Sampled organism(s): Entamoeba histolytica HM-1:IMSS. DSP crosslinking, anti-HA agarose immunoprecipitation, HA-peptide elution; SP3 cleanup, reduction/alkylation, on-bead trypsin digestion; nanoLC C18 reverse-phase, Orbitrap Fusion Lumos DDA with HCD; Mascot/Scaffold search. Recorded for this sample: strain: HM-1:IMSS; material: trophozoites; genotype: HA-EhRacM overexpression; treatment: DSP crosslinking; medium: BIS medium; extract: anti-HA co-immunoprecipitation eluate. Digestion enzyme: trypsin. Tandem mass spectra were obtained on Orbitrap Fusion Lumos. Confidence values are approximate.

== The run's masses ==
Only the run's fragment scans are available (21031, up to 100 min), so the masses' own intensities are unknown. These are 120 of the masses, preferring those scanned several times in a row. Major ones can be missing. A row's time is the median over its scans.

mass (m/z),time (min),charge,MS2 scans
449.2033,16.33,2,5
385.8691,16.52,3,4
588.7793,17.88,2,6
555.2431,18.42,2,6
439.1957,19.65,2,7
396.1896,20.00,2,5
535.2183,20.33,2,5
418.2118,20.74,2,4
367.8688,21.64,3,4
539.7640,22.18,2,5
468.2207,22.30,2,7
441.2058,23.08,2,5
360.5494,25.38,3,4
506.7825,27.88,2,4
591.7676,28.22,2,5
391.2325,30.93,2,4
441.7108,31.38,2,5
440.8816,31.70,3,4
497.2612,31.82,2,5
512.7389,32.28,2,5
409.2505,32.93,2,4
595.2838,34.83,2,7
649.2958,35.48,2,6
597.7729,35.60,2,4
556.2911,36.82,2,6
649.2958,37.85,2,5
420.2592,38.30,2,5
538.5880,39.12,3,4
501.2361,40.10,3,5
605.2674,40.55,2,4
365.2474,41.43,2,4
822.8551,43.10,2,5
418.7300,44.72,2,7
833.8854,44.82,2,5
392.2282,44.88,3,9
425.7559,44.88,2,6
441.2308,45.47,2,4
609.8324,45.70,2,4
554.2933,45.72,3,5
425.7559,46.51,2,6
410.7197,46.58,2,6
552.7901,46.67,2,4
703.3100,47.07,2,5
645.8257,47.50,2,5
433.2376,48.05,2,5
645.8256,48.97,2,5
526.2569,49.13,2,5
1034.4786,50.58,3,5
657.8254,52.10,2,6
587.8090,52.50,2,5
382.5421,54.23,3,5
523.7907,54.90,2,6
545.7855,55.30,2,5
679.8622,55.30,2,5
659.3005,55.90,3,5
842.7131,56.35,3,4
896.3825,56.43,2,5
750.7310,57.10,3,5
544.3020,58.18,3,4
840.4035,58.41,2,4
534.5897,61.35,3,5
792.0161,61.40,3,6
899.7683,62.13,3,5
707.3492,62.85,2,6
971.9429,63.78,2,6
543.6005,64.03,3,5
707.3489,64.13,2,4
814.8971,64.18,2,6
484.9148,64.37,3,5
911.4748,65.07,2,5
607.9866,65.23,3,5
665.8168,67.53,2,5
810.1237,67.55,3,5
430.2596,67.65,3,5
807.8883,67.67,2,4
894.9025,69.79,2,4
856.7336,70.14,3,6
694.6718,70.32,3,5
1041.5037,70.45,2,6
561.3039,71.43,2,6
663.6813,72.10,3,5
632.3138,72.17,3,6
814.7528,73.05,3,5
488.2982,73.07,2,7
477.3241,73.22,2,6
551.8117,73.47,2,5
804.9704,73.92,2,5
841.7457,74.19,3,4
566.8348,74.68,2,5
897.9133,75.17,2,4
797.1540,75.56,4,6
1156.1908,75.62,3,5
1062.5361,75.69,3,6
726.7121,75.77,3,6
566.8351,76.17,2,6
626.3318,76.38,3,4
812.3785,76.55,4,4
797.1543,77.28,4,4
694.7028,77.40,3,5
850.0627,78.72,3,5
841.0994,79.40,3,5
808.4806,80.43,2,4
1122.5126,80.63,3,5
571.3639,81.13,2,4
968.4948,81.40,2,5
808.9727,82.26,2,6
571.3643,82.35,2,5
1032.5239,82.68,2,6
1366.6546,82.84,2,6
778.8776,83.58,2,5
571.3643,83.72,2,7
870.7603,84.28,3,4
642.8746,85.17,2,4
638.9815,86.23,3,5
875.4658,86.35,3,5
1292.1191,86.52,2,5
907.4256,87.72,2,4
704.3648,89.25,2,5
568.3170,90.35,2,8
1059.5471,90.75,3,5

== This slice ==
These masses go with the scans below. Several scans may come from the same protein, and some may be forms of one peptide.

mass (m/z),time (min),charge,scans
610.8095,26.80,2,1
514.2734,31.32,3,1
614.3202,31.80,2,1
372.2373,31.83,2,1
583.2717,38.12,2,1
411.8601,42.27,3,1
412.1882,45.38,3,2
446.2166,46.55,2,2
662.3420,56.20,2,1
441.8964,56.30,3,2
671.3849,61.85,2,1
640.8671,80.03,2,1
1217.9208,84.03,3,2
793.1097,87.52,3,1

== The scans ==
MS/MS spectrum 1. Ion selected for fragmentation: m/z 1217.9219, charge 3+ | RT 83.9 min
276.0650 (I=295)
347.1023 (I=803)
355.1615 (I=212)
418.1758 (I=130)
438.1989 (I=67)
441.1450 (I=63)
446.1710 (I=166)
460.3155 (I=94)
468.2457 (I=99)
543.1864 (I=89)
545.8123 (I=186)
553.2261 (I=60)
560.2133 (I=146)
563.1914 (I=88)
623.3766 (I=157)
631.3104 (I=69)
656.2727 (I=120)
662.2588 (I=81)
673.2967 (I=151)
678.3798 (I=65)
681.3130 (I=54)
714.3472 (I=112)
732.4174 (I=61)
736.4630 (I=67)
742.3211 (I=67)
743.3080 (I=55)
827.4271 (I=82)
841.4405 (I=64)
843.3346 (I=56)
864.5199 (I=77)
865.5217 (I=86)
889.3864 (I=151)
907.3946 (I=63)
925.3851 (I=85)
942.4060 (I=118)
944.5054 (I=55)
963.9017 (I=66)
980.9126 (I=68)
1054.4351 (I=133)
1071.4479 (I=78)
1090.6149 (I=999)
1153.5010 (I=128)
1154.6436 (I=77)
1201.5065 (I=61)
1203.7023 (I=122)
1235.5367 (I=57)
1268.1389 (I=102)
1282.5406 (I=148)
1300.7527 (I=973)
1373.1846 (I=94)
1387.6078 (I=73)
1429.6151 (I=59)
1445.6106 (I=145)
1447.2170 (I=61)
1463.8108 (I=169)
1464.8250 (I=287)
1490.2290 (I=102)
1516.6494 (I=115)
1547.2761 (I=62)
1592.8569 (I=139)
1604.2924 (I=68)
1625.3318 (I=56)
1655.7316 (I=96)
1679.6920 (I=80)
Best hit: C[Carbamidomethyl]DAVNISFPNPEDKEDEVEYPIPEQIYTIVK
Estimated confidence: 0.99
From: Adenylyl cyclase-associated protein (EHI_136150, C4M295)
Fragment assignments: 460.3155 -> y4 | 623.3766 -> y5 | 736.4630 -> y6 | 864.5199 -> y7 | 1090.6149 -> y9 | 545.8123 -> y9++ | 1203.7023 -> y10 | 1300.7527 -> y11 | 1463.8108 -> y12 | 732.4174 -> y12++ | 1592.8569 -> y13 | 1373.1846 -> y23++ | 1490.2290 -> y25++ | 276.0650 -> b2 | 347.1023 -> b3 | 446.1710 -> b4 | 560.2133 -> b5 | 673.2967 -> b6 | 907.3946 -> b8 | 980.9126 -> b17++ | 543.1864 -> b5-NH3 | 656.2727 -> b6-NH3 | 742.3211 -> b7-H2O | 743.3080 -> b7-NH3 | 889.3864 -> b8-H2O | 418.1758 -> a4 | 355.1615 -> internal PEQ | 438.1989 -> internal PNPE | 468.2457 -> internal IPEQ | 553.2261 -> internal PNPED | 631.3104 -> internal PEQIY | 678.3798 -> internal PIPEQI | 1464.8250 -> y12 iso1

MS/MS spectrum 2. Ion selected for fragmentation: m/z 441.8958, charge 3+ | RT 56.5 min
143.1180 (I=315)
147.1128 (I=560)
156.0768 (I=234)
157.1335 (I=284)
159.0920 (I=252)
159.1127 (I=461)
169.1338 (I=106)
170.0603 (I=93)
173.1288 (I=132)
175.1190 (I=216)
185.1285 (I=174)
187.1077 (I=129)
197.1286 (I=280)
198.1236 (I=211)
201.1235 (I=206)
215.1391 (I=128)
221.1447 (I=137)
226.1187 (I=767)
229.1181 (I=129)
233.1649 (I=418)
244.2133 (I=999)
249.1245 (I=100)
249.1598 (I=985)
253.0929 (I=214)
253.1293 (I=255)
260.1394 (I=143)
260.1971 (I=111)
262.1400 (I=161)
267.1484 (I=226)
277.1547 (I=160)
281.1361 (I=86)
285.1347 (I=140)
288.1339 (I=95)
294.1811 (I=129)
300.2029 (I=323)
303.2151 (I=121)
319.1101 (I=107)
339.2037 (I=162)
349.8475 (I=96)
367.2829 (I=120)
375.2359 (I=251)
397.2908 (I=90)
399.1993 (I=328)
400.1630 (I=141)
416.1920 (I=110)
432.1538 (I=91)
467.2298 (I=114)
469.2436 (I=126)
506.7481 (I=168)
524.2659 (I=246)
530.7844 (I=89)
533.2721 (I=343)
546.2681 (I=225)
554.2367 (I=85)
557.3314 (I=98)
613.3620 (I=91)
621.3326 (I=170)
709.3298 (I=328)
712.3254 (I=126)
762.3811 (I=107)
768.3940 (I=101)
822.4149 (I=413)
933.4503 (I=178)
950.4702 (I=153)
Best hit: LYPQIYFHDK
Estimated confidence: 0.99
From: Adenylyl cyclase-associated protein (EHI_136150, C4M295)
Fragment assignments: 147.1128 -> y1 | 262.1400 -> y2 | 399.1993 -> y3 | 546.2681 -> y4 | 709.3298 -> y5 | 822.4149 -> y6 | 950.4702 -> y7 | 524.2659 -> y8++ | 349.8475 -> y8+++ | 277.1547 -> b2 | 933.4503 -> y7-NH3 | 467.2298 -> y7-NH3++ | 249.1598 -> a2 | 339.2037 -> internal PQI | 400.1630 -> internal FHD

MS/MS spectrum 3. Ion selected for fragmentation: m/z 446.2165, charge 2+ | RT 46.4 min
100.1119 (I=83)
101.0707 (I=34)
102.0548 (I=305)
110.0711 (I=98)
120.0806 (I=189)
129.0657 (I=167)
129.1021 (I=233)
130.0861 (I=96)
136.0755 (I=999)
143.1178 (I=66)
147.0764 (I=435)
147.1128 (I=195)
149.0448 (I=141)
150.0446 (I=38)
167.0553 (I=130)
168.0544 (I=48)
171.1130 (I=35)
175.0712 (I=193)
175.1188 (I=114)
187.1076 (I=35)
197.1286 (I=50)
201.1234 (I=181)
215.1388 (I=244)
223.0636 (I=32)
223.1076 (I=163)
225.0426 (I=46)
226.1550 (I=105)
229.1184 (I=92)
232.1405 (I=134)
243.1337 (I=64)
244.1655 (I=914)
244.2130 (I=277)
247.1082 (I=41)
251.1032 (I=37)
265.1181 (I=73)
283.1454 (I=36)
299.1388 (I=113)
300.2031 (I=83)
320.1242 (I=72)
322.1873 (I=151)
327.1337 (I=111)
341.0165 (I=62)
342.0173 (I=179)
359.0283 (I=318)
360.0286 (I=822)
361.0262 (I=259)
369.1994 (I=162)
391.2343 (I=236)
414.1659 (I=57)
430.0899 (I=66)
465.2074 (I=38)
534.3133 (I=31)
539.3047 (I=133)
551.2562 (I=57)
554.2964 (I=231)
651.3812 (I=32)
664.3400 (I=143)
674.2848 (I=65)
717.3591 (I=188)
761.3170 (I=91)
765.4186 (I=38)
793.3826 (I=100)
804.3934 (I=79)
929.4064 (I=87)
Best hit: SSYYFPK
Estimated confidence: 0.99
From: Adenylyl cyclase-associated protein (EHI_136150, C4M295)
Fragment assignments: 147.1128 -> y1 | 244.1655 -> y2 | 391.2343 -> y3 | 554.2964 -> y4 | 717.3591 -> y5 | 804.3934 -> y6 | 175.0712 -> b2 | 129.1021 -> y1-H2O | 130.0861 -> y1-NH3 | 226.1550 -> y2-H2O | 320.1242 -> b3-H2O | 147.0764 -> a2 | 414.1659 -> internal SYY | 120.0806 -> immonium F | 136.0755 -> immonium Y

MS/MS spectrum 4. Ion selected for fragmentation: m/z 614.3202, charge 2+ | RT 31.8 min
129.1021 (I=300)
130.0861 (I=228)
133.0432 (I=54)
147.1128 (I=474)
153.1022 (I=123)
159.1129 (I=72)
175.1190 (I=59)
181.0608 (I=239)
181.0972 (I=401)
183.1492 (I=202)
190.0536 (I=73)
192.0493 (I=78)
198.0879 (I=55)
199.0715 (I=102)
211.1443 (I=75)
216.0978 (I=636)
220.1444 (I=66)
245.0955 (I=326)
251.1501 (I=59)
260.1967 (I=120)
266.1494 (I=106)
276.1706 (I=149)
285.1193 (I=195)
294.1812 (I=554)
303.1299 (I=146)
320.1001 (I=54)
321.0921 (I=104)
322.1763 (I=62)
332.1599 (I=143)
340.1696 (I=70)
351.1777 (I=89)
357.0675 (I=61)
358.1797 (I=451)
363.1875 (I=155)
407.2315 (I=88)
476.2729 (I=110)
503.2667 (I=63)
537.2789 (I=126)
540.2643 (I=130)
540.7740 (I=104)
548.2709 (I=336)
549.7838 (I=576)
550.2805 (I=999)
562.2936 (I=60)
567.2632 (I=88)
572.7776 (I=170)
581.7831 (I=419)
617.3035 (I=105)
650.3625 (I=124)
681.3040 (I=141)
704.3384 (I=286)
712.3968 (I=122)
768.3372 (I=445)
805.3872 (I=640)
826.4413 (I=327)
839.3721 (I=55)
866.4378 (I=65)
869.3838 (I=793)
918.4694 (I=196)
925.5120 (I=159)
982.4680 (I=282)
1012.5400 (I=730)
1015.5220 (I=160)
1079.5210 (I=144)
Best hit: SQSVNVHLSEK
Estimated confidence: 0.99
From: Adenylyl cyclase-associated protein (EHI_136150, C4M295)
Fragment assignments: 147.1128 -> y1 | 363.1875 -> y3 | 476.2729 -> y4 | 712.3968 -> y6 | 826.4413 -> y7 | 925.5120 -> y8 | 1012.5400 -> y9 | 216.0978 -> b2 | 303.1299 -> b3 | 129.1021 -> y1-H2O | 130.0861 -> y1-NH3 | 562.2936 -> y10-NH3++ | 198.0879 -> b2-H2O | 199.0715 -> b2-NH3 | 285.1193 -> b3-H2O | 351.1777 -> internal NVH
Likely also present: M[Oxidation]PITSNC[Carbamidomethyl]M[Oxidation]IK (2+), giving 245.0955 -> b2 | 260.1967 -> y2 | 358.1797 -> b3 | 407.2315 -> y3 | 567.2632 -> y4 | 681.3040 -> y5 | 768.3372 -> y6 | 869.3838 -> y7 | 982.4680 -> y8 | 1079.5210 -> y9

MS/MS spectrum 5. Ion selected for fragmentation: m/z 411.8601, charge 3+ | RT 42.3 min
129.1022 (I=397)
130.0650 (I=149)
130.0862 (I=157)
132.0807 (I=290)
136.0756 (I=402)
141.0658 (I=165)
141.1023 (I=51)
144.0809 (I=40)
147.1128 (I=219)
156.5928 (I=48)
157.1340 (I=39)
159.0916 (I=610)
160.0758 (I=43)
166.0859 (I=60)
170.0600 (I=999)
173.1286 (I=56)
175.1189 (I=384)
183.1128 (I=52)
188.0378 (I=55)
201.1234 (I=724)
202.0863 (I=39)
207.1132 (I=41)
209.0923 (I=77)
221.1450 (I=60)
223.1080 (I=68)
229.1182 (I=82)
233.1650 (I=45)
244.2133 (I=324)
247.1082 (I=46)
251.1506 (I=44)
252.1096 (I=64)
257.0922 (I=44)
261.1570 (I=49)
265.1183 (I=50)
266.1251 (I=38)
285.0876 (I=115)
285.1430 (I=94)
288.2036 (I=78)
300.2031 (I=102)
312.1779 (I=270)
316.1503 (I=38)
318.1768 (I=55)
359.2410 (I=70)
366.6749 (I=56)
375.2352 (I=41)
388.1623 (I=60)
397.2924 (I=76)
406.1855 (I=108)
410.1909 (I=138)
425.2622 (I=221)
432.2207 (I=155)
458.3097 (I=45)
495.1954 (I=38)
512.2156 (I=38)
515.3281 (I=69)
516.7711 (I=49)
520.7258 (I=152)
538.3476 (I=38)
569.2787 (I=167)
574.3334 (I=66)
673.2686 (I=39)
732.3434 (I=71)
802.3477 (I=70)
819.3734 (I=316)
Best hit: WDISYHNGNK
Estimated confidence: 0.99
From: Adenylyl cyclase-associated protein (EHI_136150, C4M295)
Fragment assignments: 147.1128 -> y1 | 261.1570 -> y2 | 318.1768 -> y3 | 432.2207 -> y4 | 569.2787 -> y5 | 285.1430 -> y5++ | 732.3434 -> y6 | 366.6749 -> y6++ | 819.3734 -> y7 | 410.1909 -> y7++ | 802.3477 -> b6 | 129.1022 -> y1-H2O | 130.0862 -> y1-NH3 | 406.1855 -> parent-NH3+++ | 316.1503 -> internal DIS | 388.1623 -> internal SYH | 136.0756 -> immonium Y | 159.0916 -> immonium W

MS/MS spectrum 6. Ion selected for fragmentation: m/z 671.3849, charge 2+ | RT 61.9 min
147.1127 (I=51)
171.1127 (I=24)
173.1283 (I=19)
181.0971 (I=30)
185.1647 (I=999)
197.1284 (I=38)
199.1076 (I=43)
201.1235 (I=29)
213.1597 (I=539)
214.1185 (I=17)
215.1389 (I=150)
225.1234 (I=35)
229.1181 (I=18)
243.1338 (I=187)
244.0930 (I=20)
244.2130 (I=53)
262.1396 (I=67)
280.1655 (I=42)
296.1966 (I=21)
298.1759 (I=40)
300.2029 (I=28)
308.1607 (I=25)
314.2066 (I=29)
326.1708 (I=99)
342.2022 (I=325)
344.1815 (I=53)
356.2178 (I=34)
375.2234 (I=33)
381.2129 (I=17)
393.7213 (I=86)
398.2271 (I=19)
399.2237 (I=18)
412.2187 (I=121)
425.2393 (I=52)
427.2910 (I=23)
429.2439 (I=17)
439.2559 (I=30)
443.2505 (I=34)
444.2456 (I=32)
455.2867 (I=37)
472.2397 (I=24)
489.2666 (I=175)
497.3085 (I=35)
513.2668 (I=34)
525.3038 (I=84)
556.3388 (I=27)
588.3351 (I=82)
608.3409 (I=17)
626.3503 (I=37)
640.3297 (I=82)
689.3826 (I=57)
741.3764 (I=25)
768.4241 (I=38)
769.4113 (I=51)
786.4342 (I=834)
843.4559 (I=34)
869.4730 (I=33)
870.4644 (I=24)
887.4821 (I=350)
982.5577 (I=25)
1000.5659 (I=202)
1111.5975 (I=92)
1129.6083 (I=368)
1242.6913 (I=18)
Best hit: VIELTPTVNIDK
Estimated confidence: 0.99
From: Adenylyl cyclase-associated protein (EHI_136150, C4M295)
Fragment assignments: 147.1127 -> y1 | 262.1396 -> y2 | 375.2234 -> y3 | 489.2666 -> y4 | 588.3351 -> y5 | 689.3826 -> y6 | 786.4342 -> y7 | 393.7213 -> y7++ | 887.4821 -> y8 | 444.2456 -> y8++ | 1000.5659 -> y9 | 1129.6083 -> y10 | 1242.6913 -> y11 | 213.1597 -> b2 | 342.2022 -> b3 | 455.2867 -> b4 | 556.3388 -> b5 | 472.2397 -> y4-NH3 | 768.4241 -> y7-H2O | 769.4113 -> y7-NH3 | 869.4730 -> y8-H2O | 870.4644 -> y8-NH3 | 982.5577 -> y9-H2O | 1111.5975 -> y10-H2O | 185.1647 -> a2 | 314.2066 -> a3 | 427.2910 -> a4 | 171.1127 -> internal TP-CO | 173.1283 -> internal TV-CO | 181.0971 -> internal TP-H2O | 197.1284 -> internal LT-H2O | 199.1076 -> internal TP | 201.1235 -> internal TV | 214.1185 -> internal VN | 215.1389 -> internal LT | 225.1234 -> internal IE-H2O | 229.1181 -> internal ID | 243.1338 -> internal IE | 280.1655 -> internal PTV-H2O | 298.1759 -> internal PTV | 326.1708 -> internal ELT-H2O | 344.1815 -> internal ELT | 356.2178 -> internal IEL | 399.2237 -> internal TPTV | 412.2187 -> internal PTVN | 525.3038 -> internal PTVNI | 640.3297 -> internal PTVNID

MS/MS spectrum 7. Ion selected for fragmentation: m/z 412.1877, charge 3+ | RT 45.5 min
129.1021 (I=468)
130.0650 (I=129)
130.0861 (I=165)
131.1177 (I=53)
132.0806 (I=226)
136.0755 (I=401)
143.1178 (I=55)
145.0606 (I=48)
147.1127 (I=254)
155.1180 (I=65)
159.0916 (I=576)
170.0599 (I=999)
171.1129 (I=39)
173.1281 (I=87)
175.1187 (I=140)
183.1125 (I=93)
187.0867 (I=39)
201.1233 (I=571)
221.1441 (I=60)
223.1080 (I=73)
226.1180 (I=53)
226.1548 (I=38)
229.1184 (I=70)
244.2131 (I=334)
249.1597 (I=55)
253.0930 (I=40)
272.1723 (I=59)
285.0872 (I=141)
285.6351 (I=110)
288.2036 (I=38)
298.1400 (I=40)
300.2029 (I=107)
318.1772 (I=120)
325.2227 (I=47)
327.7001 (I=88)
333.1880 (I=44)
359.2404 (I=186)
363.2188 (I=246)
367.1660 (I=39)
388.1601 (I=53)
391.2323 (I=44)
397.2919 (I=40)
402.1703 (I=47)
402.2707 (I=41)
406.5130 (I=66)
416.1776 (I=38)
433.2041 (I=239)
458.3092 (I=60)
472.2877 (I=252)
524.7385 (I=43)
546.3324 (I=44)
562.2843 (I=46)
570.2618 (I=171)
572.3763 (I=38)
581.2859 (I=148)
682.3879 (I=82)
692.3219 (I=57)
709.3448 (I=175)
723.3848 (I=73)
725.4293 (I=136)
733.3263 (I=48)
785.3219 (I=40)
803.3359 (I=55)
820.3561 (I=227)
Compared with scan 5, this peptide measures about 0.98 Da heavier. The peaks in common include that scan's y1 and y3. Moved by the same mass, divided by the ion's charge: scan 5's y4 to 433.2041, y5 to 570.2618, y5++ to 285.6351, y6 to 733.3263, y6++ to 367.1660.
Best hit: WDISYHN[Deamidated]GNK
Estimated confidence: 0.95
From: Adenylyl cyclase-associated protein (EHI_136150, C4M295)
Fragment assignments: 147.1127 -> y1 | 318.1772 -> y3 | 433.2041 -> y4 | 570.2618 -> y5 | 285.6351 -> y5++ | 733.3263 -> y6 | 367.1660 -> y6++ | 820.3561 -> y7 | 524.7385 -> y9++ | 129.1021 -> y1-H2O | 130.0861 -> y1-NH3 | 416.1776 -> y4-NH3 | 803.3359 -> y7-NH3 | 402.1703 -> y7-NH3++ | 406.5130 -> parent-NH3+++ | 388.1601 -> internal SYH | 136.0755 -> immonium Y | 159.0916 -> immonium W

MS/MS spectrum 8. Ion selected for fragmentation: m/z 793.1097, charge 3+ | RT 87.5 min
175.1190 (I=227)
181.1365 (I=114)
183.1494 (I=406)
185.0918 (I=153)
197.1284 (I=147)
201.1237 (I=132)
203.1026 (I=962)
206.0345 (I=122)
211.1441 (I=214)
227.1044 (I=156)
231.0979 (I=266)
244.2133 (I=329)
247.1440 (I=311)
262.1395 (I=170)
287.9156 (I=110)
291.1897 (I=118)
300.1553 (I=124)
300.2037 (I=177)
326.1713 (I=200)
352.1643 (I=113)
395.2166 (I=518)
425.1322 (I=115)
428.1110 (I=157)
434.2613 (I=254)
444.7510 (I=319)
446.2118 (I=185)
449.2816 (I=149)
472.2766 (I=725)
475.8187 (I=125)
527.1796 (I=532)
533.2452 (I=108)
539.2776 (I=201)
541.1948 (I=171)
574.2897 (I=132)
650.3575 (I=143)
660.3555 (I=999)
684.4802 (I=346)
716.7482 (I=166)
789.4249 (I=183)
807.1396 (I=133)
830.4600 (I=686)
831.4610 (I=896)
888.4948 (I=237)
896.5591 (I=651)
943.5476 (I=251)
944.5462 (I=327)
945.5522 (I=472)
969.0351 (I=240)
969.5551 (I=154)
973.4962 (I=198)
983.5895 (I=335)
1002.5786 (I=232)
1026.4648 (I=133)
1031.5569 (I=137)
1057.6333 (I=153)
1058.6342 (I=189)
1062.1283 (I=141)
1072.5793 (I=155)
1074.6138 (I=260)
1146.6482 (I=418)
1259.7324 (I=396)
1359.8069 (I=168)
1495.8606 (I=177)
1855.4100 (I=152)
Best hit: TEPIDNVIHVLYSPDGIILLR
Estimated confidence: 0.90
From: Uncharacterized protein (EHI_009830, C4M0P8)
Fragment assignments: 175.1190 -> y1 | 684.4802 -> y6 | 896.5591 -> y8 | 983.5895 -> y9 | 1146.6482 -> y10 | 1259.7324 -> y11 | 1495.8606 -> y13 | 969.0351 -> y17++ | 231.0979 -> b2 | 203.1026 -> a2 | 300.1553 -> a3 | 326.1713 -> internal PID

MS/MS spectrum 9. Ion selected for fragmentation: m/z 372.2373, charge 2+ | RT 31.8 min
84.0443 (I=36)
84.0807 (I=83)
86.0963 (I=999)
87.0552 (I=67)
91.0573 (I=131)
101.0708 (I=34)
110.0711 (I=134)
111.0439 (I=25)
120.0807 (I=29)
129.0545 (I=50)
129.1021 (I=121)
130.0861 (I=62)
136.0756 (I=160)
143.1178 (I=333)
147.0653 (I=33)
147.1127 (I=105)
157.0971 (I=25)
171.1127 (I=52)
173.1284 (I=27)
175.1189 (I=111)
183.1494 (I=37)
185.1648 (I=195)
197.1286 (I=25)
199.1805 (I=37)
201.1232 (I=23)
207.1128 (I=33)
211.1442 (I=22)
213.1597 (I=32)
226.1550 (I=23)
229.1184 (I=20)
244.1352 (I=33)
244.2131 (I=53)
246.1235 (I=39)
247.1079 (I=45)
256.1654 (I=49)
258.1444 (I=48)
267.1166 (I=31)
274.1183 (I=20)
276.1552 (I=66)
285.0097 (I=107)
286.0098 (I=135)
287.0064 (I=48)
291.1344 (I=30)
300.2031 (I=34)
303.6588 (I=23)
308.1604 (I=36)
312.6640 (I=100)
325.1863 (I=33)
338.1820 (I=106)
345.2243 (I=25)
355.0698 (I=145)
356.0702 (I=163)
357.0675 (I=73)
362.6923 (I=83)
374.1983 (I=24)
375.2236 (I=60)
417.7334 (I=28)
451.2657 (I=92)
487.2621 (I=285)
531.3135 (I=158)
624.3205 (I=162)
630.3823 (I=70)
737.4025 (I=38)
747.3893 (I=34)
Best hit: IVGVVEK
Estimated confidence: 0.98
From: Uncharacterized protein (EHI_054520, C4M2I3)
Fragment assignments: 147.1127 -> y1 | 276.1552 -> y2 | 375.2236 -> y3 | 531.3135 -> y5 | 630.3823 -> y6 | 213.1597 -> b2 | 129.1021 -> y1-H2O | 130.0861 -> y1-NH3 | 258.1444 -> y2-H2O | 185.1648 -> a2 | 256.1654 -> internal VGV | 84.0443 -> immonium E-H2O | 84.0807 -> immonium K-NH3 | 86.0963 -> immonium L/I

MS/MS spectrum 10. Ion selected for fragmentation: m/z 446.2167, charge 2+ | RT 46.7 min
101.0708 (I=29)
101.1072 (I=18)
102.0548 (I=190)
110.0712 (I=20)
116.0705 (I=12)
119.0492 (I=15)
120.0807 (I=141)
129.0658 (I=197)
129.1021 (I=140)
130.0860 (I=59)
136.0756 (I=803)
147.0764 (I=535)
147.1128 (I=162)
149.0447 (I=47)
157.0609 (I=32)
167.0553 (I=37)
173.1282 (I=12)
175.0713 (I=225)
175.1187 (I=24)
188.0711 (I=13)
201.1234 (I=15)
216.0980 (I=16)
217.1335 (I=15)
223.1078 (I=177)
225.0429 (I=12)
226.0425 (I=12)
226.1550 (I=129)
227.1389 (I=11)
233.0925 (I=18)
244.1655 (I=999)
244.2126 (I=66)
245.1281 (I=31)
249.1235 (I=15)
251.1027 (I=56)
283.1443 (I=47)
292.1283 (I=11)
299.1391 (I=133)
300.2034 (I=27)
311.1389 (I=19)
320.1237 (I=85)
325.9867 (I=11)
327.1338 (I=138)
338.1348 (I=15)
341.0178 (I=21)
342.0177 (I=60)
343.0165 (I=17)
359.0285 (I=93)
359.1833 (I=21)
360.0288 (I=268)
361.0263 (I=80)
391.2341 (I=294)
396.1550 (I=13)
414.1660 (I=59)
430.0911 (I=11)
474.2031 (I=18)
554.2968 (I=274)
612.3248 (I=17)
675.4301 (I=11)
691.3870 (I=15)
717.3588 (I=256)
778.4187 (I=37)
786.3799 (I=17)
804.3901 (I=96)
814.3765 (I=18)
The same precursor as scan 3 and at about the same time. Recurring here: that scan's b2, y1, y2, y3, y4, y5 and y6.
Best hit: SSYYFPK
Estimated confidence: 0.99
From: Adenylyl cyclase-associated protein (EHI_136150, C4M295)
Fragment assignments: 147.1128 -> y1 | 244.1655 -> y2 | 391.2341 -> y3 | 554.2968 -> y4 | 717.3588 -> y5 | 359.1833 -> y5++ | 804.3901 -> y6 | 175.0713 -> b2 | 338.1348 -> b3 | 129.1021 -> y1-H2O | 130.0860 -> y1-NH3 | 226.1550 -> y2-H2O | 227.1389 -> y2-NH3 | 786.3799 -> y6-H2O | 157.0609 -> b2-H2O | 320.1237 -> b3-H2O | 147.0764 -> a2 | 217.1335 -> internal FP-CO | 223.1078 -> internal SY-CO | 233.0925 -> internal SY-H2O | 245.1281 -> internal FP | 251.1027 -> internal SY | 283.1443 -> internal YF-CO | 299.1391 -> internal YY-CO | 311.1389 -> internal YF | 327.1338 -> internal YY | 396.1550 -> internal SYY-H2O | 414.1660 -> internal SYY | 474.2031 -> internal YYF | 101.1072 -> immonium K | 120.0807 -> immonium F | 136.0756 -> immonium Y

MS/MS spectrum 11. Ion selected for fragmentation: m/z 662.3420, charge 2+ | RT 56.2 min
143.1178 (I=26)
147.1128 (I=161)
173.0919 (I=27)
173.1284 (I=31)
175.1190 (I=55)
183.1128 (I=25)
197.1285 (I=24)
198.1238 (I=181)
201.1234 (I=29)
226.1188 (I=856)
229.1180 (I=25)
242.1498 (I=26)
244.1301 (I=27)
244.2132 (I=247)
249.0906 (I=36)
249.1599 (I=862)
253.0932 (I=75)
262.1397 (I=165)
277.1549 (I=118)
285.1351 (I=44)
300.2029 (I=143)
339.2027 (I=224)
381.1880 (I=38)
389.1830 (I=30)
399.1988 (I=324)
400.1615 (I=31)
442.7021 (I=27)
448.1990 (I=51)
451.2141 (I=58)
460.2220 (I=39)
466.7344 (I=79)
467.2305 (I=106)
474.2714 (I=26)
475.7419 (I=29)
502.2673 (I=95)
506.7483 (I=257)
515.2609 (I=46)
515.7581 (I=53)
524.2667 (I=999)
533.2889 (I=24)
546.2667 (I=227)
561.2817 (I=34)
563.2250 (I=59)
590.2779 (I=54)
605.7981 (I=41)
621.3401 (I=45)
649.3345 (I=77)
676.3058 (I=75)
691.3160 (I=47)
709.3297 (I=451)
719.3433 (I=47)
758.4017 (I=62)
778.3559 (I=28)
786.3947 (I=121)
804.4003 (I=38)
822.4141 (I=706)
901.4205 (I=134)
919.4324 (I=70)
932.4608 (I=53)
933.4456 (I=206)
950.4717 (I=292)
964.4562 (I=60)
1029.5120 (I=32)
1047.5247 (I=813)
Same neutral mass as scan 2, in a different charge state and at about the same time. Shared peaks include scan 2's y1, y2, y3, y4, y5, y6, y7 and y8++.
Best hit: LYPQIYFHDK
Estimated confidence: 0.99
From: Adenylyl cyclase-associated protein (EHI_136150, C4M295)
Fragment assignments: 147.1128 -> y1 | 262.1397 -> y2 | 399.1988 -> y3 | 546.2667 -> y4 | 709.3297 -> y5 | 822.4141 -> y6 | 950.4717 -> y7 | 475.7419 -> y7++ | 1047.5247 -> y8 | 524.2667 -> y8++ | 605.7981 -> y9++ | 277.1549 -> b2 | 502.2673 -> b4 | 244.1301 -> y2-H2O | 381.1880 -> y3-H2O | 691.3160 -> y5-H2O | 804.4003 -> y6-H2O | 932.4608 -> y7-H2O | 933.4456 -> y7-NH3 | 466.7344 -> y7-H2O++ | 467.2305 -> y7-NH3++ | 1029.5120 -> y8-H2O | 515.2609 -> y8-H2O++ | 515.7581 -> y8-NH3++ | 249.1599 -> a2 | 474.2714 -> a4 | 198.1238 -> internal PQ-CO | 226.1188 -> internal PQ | 242.1498 -> internal QI | 253.0932 -> internal HD | 285.1351 -> internal FH | 339.2027 -> internal PQI | 389.1830 -> internal YPQ | 400.1615 -> internal FHD | 448.1990 -> internal YFH | 561.2817 -> internal IYFH | 563.2250 -> internal YFHD | 649.3345 -> internal PQIYF | 786.3947 -> internal PQIYFH

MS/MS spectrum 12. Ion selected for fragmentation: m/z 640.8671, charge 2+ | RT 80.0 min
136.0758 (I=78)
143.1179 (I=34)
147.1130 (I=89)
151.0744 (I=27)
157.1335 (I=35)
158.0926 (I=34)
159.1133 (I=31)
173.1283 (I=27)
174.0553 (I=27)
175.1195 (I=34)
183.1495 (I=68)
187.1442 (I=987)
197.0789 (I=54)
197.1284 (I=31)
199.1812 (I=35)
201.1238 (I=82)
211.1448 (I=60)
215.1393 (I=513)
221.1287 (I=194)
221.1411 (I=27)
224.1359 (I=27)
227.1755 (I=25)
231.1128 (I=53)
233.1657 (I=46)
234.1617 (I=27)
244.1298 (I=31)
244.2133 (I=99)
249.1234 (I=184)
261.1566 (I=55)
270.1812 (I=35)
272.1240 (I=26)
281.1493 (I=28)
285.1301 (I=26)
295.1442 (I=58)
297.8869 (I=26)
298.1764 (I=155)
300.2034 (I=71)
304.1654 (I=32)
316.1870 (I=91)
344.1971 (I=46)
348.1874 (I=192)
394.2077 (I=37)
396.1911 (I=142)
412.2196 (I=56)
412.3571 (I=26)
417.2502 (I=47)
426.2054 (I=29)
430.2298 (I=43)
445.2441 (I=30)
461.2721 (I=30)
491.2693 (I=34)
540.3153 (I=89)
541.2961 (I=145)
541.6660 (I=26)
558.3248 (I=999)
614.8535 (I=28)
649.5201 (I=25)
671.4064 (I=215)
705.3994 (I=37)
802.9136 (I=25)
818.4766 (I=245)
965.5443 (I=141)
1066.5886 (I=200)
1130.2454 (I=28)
Best hit: TLTFFIPLSNK
Estimated confidence: 0.99
From: Uncharacterized protein (EHI_031260, C4M4K8)
Fragment assignments: 147.1130 -> y1 | 261.1566 -> y2 | 348.1874 -> y3 | 461.2721 -> y4 | 558.3248 -> y5 | 671.4064 -> y6 | 818.4766 -> y7 | 965.5443 -> y8 | 1066.5886 -> y9 | 215.1393 -> b2 | 316.1870 -> b3 | 244.1298 -> y2-NH3 | 540.3153 -> y5-H2O | 541.2961 -> y5-NH3 | 197.1284 -> b2-H2O | 298.1764 -> b3-H2O | 445.2441 -> b4-H2O | 705.3994 -> b6-H2O | 187.1442 -> a2 | 173.1283 -> internal LS-CO | 183.1495 -> internal IP-CO | 201.1238 -> internal LS | 211.1448 -> internal IP | 221.1287 -> internal TF-CO | 231.1128 -> internal TF-H2O | 249.1234 -> internal TF | 295.1442 -> internal FF | 396.1911 -> internal TFF | 412.2196 -> internal PLSN

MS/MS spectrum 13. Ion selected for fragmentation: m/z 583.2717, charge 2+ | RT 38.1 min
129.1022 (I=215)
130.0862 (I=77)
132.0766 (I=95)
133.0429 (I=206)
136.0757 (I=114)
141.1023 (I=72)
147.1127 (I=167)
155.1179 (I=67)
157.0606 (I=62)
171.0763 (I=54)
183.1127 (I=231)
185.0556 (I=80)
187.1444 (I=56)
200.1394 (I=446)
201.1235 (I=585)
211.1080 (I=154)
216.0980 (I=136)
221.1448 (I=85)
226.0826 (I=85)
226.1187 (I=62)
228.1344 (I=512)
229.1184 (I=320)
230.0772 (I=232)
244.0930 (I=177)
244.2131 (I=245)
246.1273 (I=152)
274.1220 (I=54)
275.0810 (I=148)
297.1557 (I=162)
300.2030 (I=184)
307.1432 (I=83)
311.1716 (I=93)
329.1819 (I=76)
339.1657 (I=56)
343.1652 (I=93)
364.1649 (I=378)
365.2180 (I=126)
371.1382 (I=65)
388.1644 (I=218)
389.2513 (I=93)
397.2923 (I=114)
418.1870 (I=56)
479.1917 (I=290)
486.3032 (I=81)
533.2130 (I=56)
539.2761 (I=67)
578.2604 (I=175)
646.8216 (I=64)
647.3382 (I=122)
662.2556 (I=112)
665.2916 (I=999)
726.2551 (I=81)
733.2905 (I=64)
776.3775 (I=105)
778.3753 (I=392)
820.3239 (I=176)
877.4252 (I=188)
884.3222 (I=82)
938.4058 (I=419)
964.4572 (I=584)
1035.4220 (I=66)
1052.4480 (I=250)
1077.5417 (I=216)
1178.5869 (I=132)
Best hit: INC[Carbamidomethyl]ISVDGC[Carbamidomethyl]K
Estimated confidence: 0.99
From: Adenylyl cyclase-associated protein (EHI_136150, C4M295)
Fragment assignments: 147.1127 -> y1 | 307.1432 -> y2 | 364.1649 -> y3 | 479.1917 -> y4 | 578.2604 -> y5 | 665.2916 -> y6 | 778.3753 -> y7 | 938.4058 -> y8 | 1052.4480 -> y9 | 228.1344 -> b2 | 388.1644 -> b3 | 129.1022 -> y1-H2O | 130.0862 -> y1-NH3 | 1035.4220 -> y9-NH3 | 211.1080 -> b2-NH3 | 371.1382 -> b3-NH3 | 200.1394 -> a2 | 183.1127 -> internal IS-H2O | 201.1235 -> internal IS | 246.1273 -> internal C[Carbamidomethyl]I-CO | 274.1220 -> internal C[Carbamidomethyl]I | 275.0810 -> internal NC[Carbamidomethyl] | 133.0429 -> immonium C(cam)
Likely also present: VENINTLSTEEENKK (3+), giving 229.1184 -> b2 | 389.2513 -> y3 | 647.3382 -> y5 | 776.3775 -> y6 | 877.4252 -> y7 | 964.4572 -> y8 | 1077.5417 -> y9 | 1178.5869 -> y10

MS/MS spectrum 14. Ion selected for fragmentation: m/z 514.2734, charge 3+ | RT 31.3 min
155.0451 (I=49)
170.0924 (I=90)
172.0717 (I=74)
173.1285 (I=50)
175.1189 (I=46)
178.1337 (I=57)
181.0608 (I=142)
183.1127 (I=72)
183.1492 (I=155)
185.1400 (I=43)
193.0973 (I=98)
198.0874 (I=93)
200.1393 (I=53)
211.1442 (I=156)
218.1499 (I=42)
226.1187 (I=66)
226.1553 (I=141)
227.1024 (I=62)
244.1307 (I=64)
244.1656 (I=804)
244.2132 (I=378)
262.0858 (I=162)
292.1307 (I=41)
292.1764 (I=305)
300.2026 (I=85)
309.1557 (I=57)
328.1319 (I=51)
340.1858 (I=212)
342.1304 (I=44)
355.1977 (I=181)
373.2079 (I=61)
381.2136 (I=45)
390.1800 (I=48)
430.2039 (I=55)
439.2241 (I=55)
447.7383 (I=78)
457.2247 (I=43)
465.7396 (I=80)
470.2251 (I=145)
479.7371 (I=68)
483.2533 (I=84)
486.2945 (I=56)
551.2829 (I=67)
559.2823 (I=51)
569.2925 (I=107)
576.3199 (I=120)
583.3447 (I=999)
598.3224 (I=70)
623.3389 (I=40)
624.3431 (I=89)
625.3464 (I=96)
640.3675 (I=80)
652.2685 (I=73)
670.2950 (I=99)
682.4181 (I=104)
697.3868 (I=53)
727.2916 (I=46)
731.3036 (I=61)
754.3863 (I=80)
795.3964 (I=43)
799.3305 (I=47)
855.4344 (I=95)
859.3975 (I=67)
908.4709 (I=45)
Best hit: NM[Oxidation]KPEDKVPLEPK
Estimated confidence: 0.99
From: Adenylyl cyclase-associated protein (EHI_136150, C4M295)
Fragment assignments: 244.1656 -> y2 | 373.2079 -> y3 | 486.2945 -> y4 | 583.3447 -> y5 | 292.1764 -> y5++ | 682.4181 -> y6 | 576.3199 -> y10++ | 640.3675 -> y11++ | 262.0858 -> b2 | 390.1800 -> b3 | 731.3036 -> b6 | 859.3975 -> b7 | 430.2039 -> b7++ | 479.7371 -> b8++ | 226.1553 -> y2-H2O | 355.1977 -> y3-H2O | 198.0874 -> b2-CH4SO | 795.3964 -> b7-CH4SO | 183.1492 -> internal PL-CO | 211.1442 -> internal PL | 227.1024 -> internal PE | 244.1307 -> internal DK | 340.1858 -> internal PLE | 342.1304 -> internal PED | 470.2251 -> internal KPED | 569.2925 -> internal PEDKV

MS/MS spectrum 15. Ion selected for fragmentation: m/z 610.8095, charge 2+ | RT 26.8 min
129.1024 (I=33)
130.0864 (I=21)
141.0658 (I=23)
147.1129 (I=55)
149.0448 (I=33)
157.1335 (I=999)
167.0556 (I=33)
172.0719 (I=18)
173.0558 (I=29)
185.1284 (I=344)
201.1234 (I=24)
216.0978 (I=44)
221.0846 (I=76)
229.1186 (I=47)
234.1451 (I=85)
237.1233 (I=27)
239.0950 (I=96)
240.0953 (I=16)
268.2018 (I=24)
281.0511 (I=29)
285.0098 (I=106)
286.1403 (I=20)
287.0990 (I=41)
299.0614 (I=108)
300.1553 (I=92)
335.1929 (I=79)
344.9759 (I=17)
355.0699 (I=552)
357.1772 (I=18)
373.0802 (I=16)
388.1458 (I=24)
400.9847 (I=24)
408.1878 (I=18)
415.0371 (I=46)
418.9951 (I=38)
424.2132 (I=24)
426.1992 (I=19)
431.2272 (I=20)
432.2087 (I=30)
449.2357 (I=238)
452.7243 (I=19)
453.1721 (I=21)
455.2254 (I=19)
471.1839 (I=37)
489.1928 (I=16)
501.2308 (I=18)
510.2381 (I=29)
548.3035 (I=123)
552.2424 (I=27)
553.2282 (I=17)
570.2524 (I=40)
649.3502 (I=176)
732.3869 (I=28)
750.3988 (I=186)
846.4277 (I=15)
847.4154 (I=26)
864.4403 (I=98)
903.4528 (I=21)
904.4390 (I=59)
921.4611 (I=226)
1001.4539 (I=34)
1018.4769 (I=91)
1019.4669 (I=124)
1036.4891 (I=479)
Best hit: ALDGNTTVNTSK
Estimated confidence: 0.99
From: Adenylyl cyclase-associated protein (EHI_136150, C4M295)
Fragment assignments: 147.1129 -> y1 | 234.1451 -> y2 | 335.1929 -> y3 | 449.2357 -> y4 | 548.3035 -> y5 | 649.3502 -> y6 | 750.3988 -> y7 | 864.4403 -> y8 | 921.4611 -> y9 | 1036.4891 -> y10 | 185.1284 -> b2 | 300.1553 -> b3 | 357.1772 -> b4 | 129.1024 -> y1-H2O | 130.0864 -> y1-NH3 | 431.2272 -> y4-H2O | 432.2087 -> y4-NH3 | 732.3869 -> y7-H2O | 846.4277 -> y8-H2O | 847.4154 -> y8-NH3 | 424.2132 -> y8-NH3++ | 903.4528 -> y9-H2O | 904.4390 -> y9-NH3 | 452.7243 -> y9-NH3++ | 1018.4769 -> y10-H2O | 1019.4669 -> y10-NH3 | 510.2381 -> y10-NH3++ | 157.1335 -> a2 | 172.0719 -> internal GN | 173.0558 -> internal DG | 201.1234 -> internal TV | 216.0978 -> internal NT | 229.1186 -> internal LD | 286.1403 -> internal LDG | 287.0990 -> internal DGN | 388.1458 -> internal DGNT

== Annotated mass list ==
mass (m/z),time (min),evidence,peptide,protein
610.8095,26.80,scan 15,ALDGNTTVNTSK,Adenylyl cyclase-associated protein (C4M295)
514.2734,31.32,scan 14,NM[Oxidation]KPEDKVPLEPK,Adenylyl cyclase-associated protein (C4M295)
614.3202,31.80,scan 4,SQSVNVHLSEK,Adenylyl cyclase-associated protein (C4M295)
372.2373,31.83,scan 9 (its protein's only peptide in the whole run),IVGVVEK,Uncharacterized protein (C4M2I3) (rests on one peptide)
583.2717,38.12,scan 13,INC[Carbamidomethyl]ISVDGC[Carbamidomethyl]K,Adenylyl cyclase-associated protein (C4M295)
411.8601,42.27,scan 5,WDISYHNGNK,Adenylyl cyclase-associated protein (C4M295)
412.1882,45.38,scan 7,WDISYHN[Deamidated]GNK,Adenylyl cyclase-associated protein (C4M295)
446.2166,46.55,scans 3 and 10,SSYYFPK,Adenylyl cyclase-associated protein (C4M295)
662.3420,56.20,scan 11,LYPQIYFHDK,Adenylyl cyclase-associated protein (C4M295)
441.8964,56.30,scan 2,LYPQIYFHDK,Adenylyl cyclase-associated protein (C4M295)
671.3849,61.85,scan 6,VIELTPTVNIDK,Adenylyl cyclase-associated protein (C4M295)
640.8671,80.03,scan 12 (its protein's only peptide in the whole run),TLTFFIPLSNK,Uncharacterized protein (C4M4K8) (rests on one peptide)
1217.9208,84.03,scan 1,C[Carbamidomethyl]DAVNISFPNPEDKEDEVEYPIPEQIYTIVK,Adenylyl cyclase-associated protein (C4M295)
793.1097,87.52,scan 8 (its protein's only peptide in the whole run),TEPIDNVIHVLYSPDGIILLR,Uncharacterized protein (C4M0P8) (rests on one peptide)

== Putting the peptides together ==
- Scans 1, 2, 3, 4, 5, 6, 7, 10, 11, 13, 14 and 15: 9 peptides of Adenylyl cyclase-associated protein (EHI_136150, C4M295). These scans cover residues 281-293, 322-331, 359-368, 393-458 and 462-478 of its 478 residues.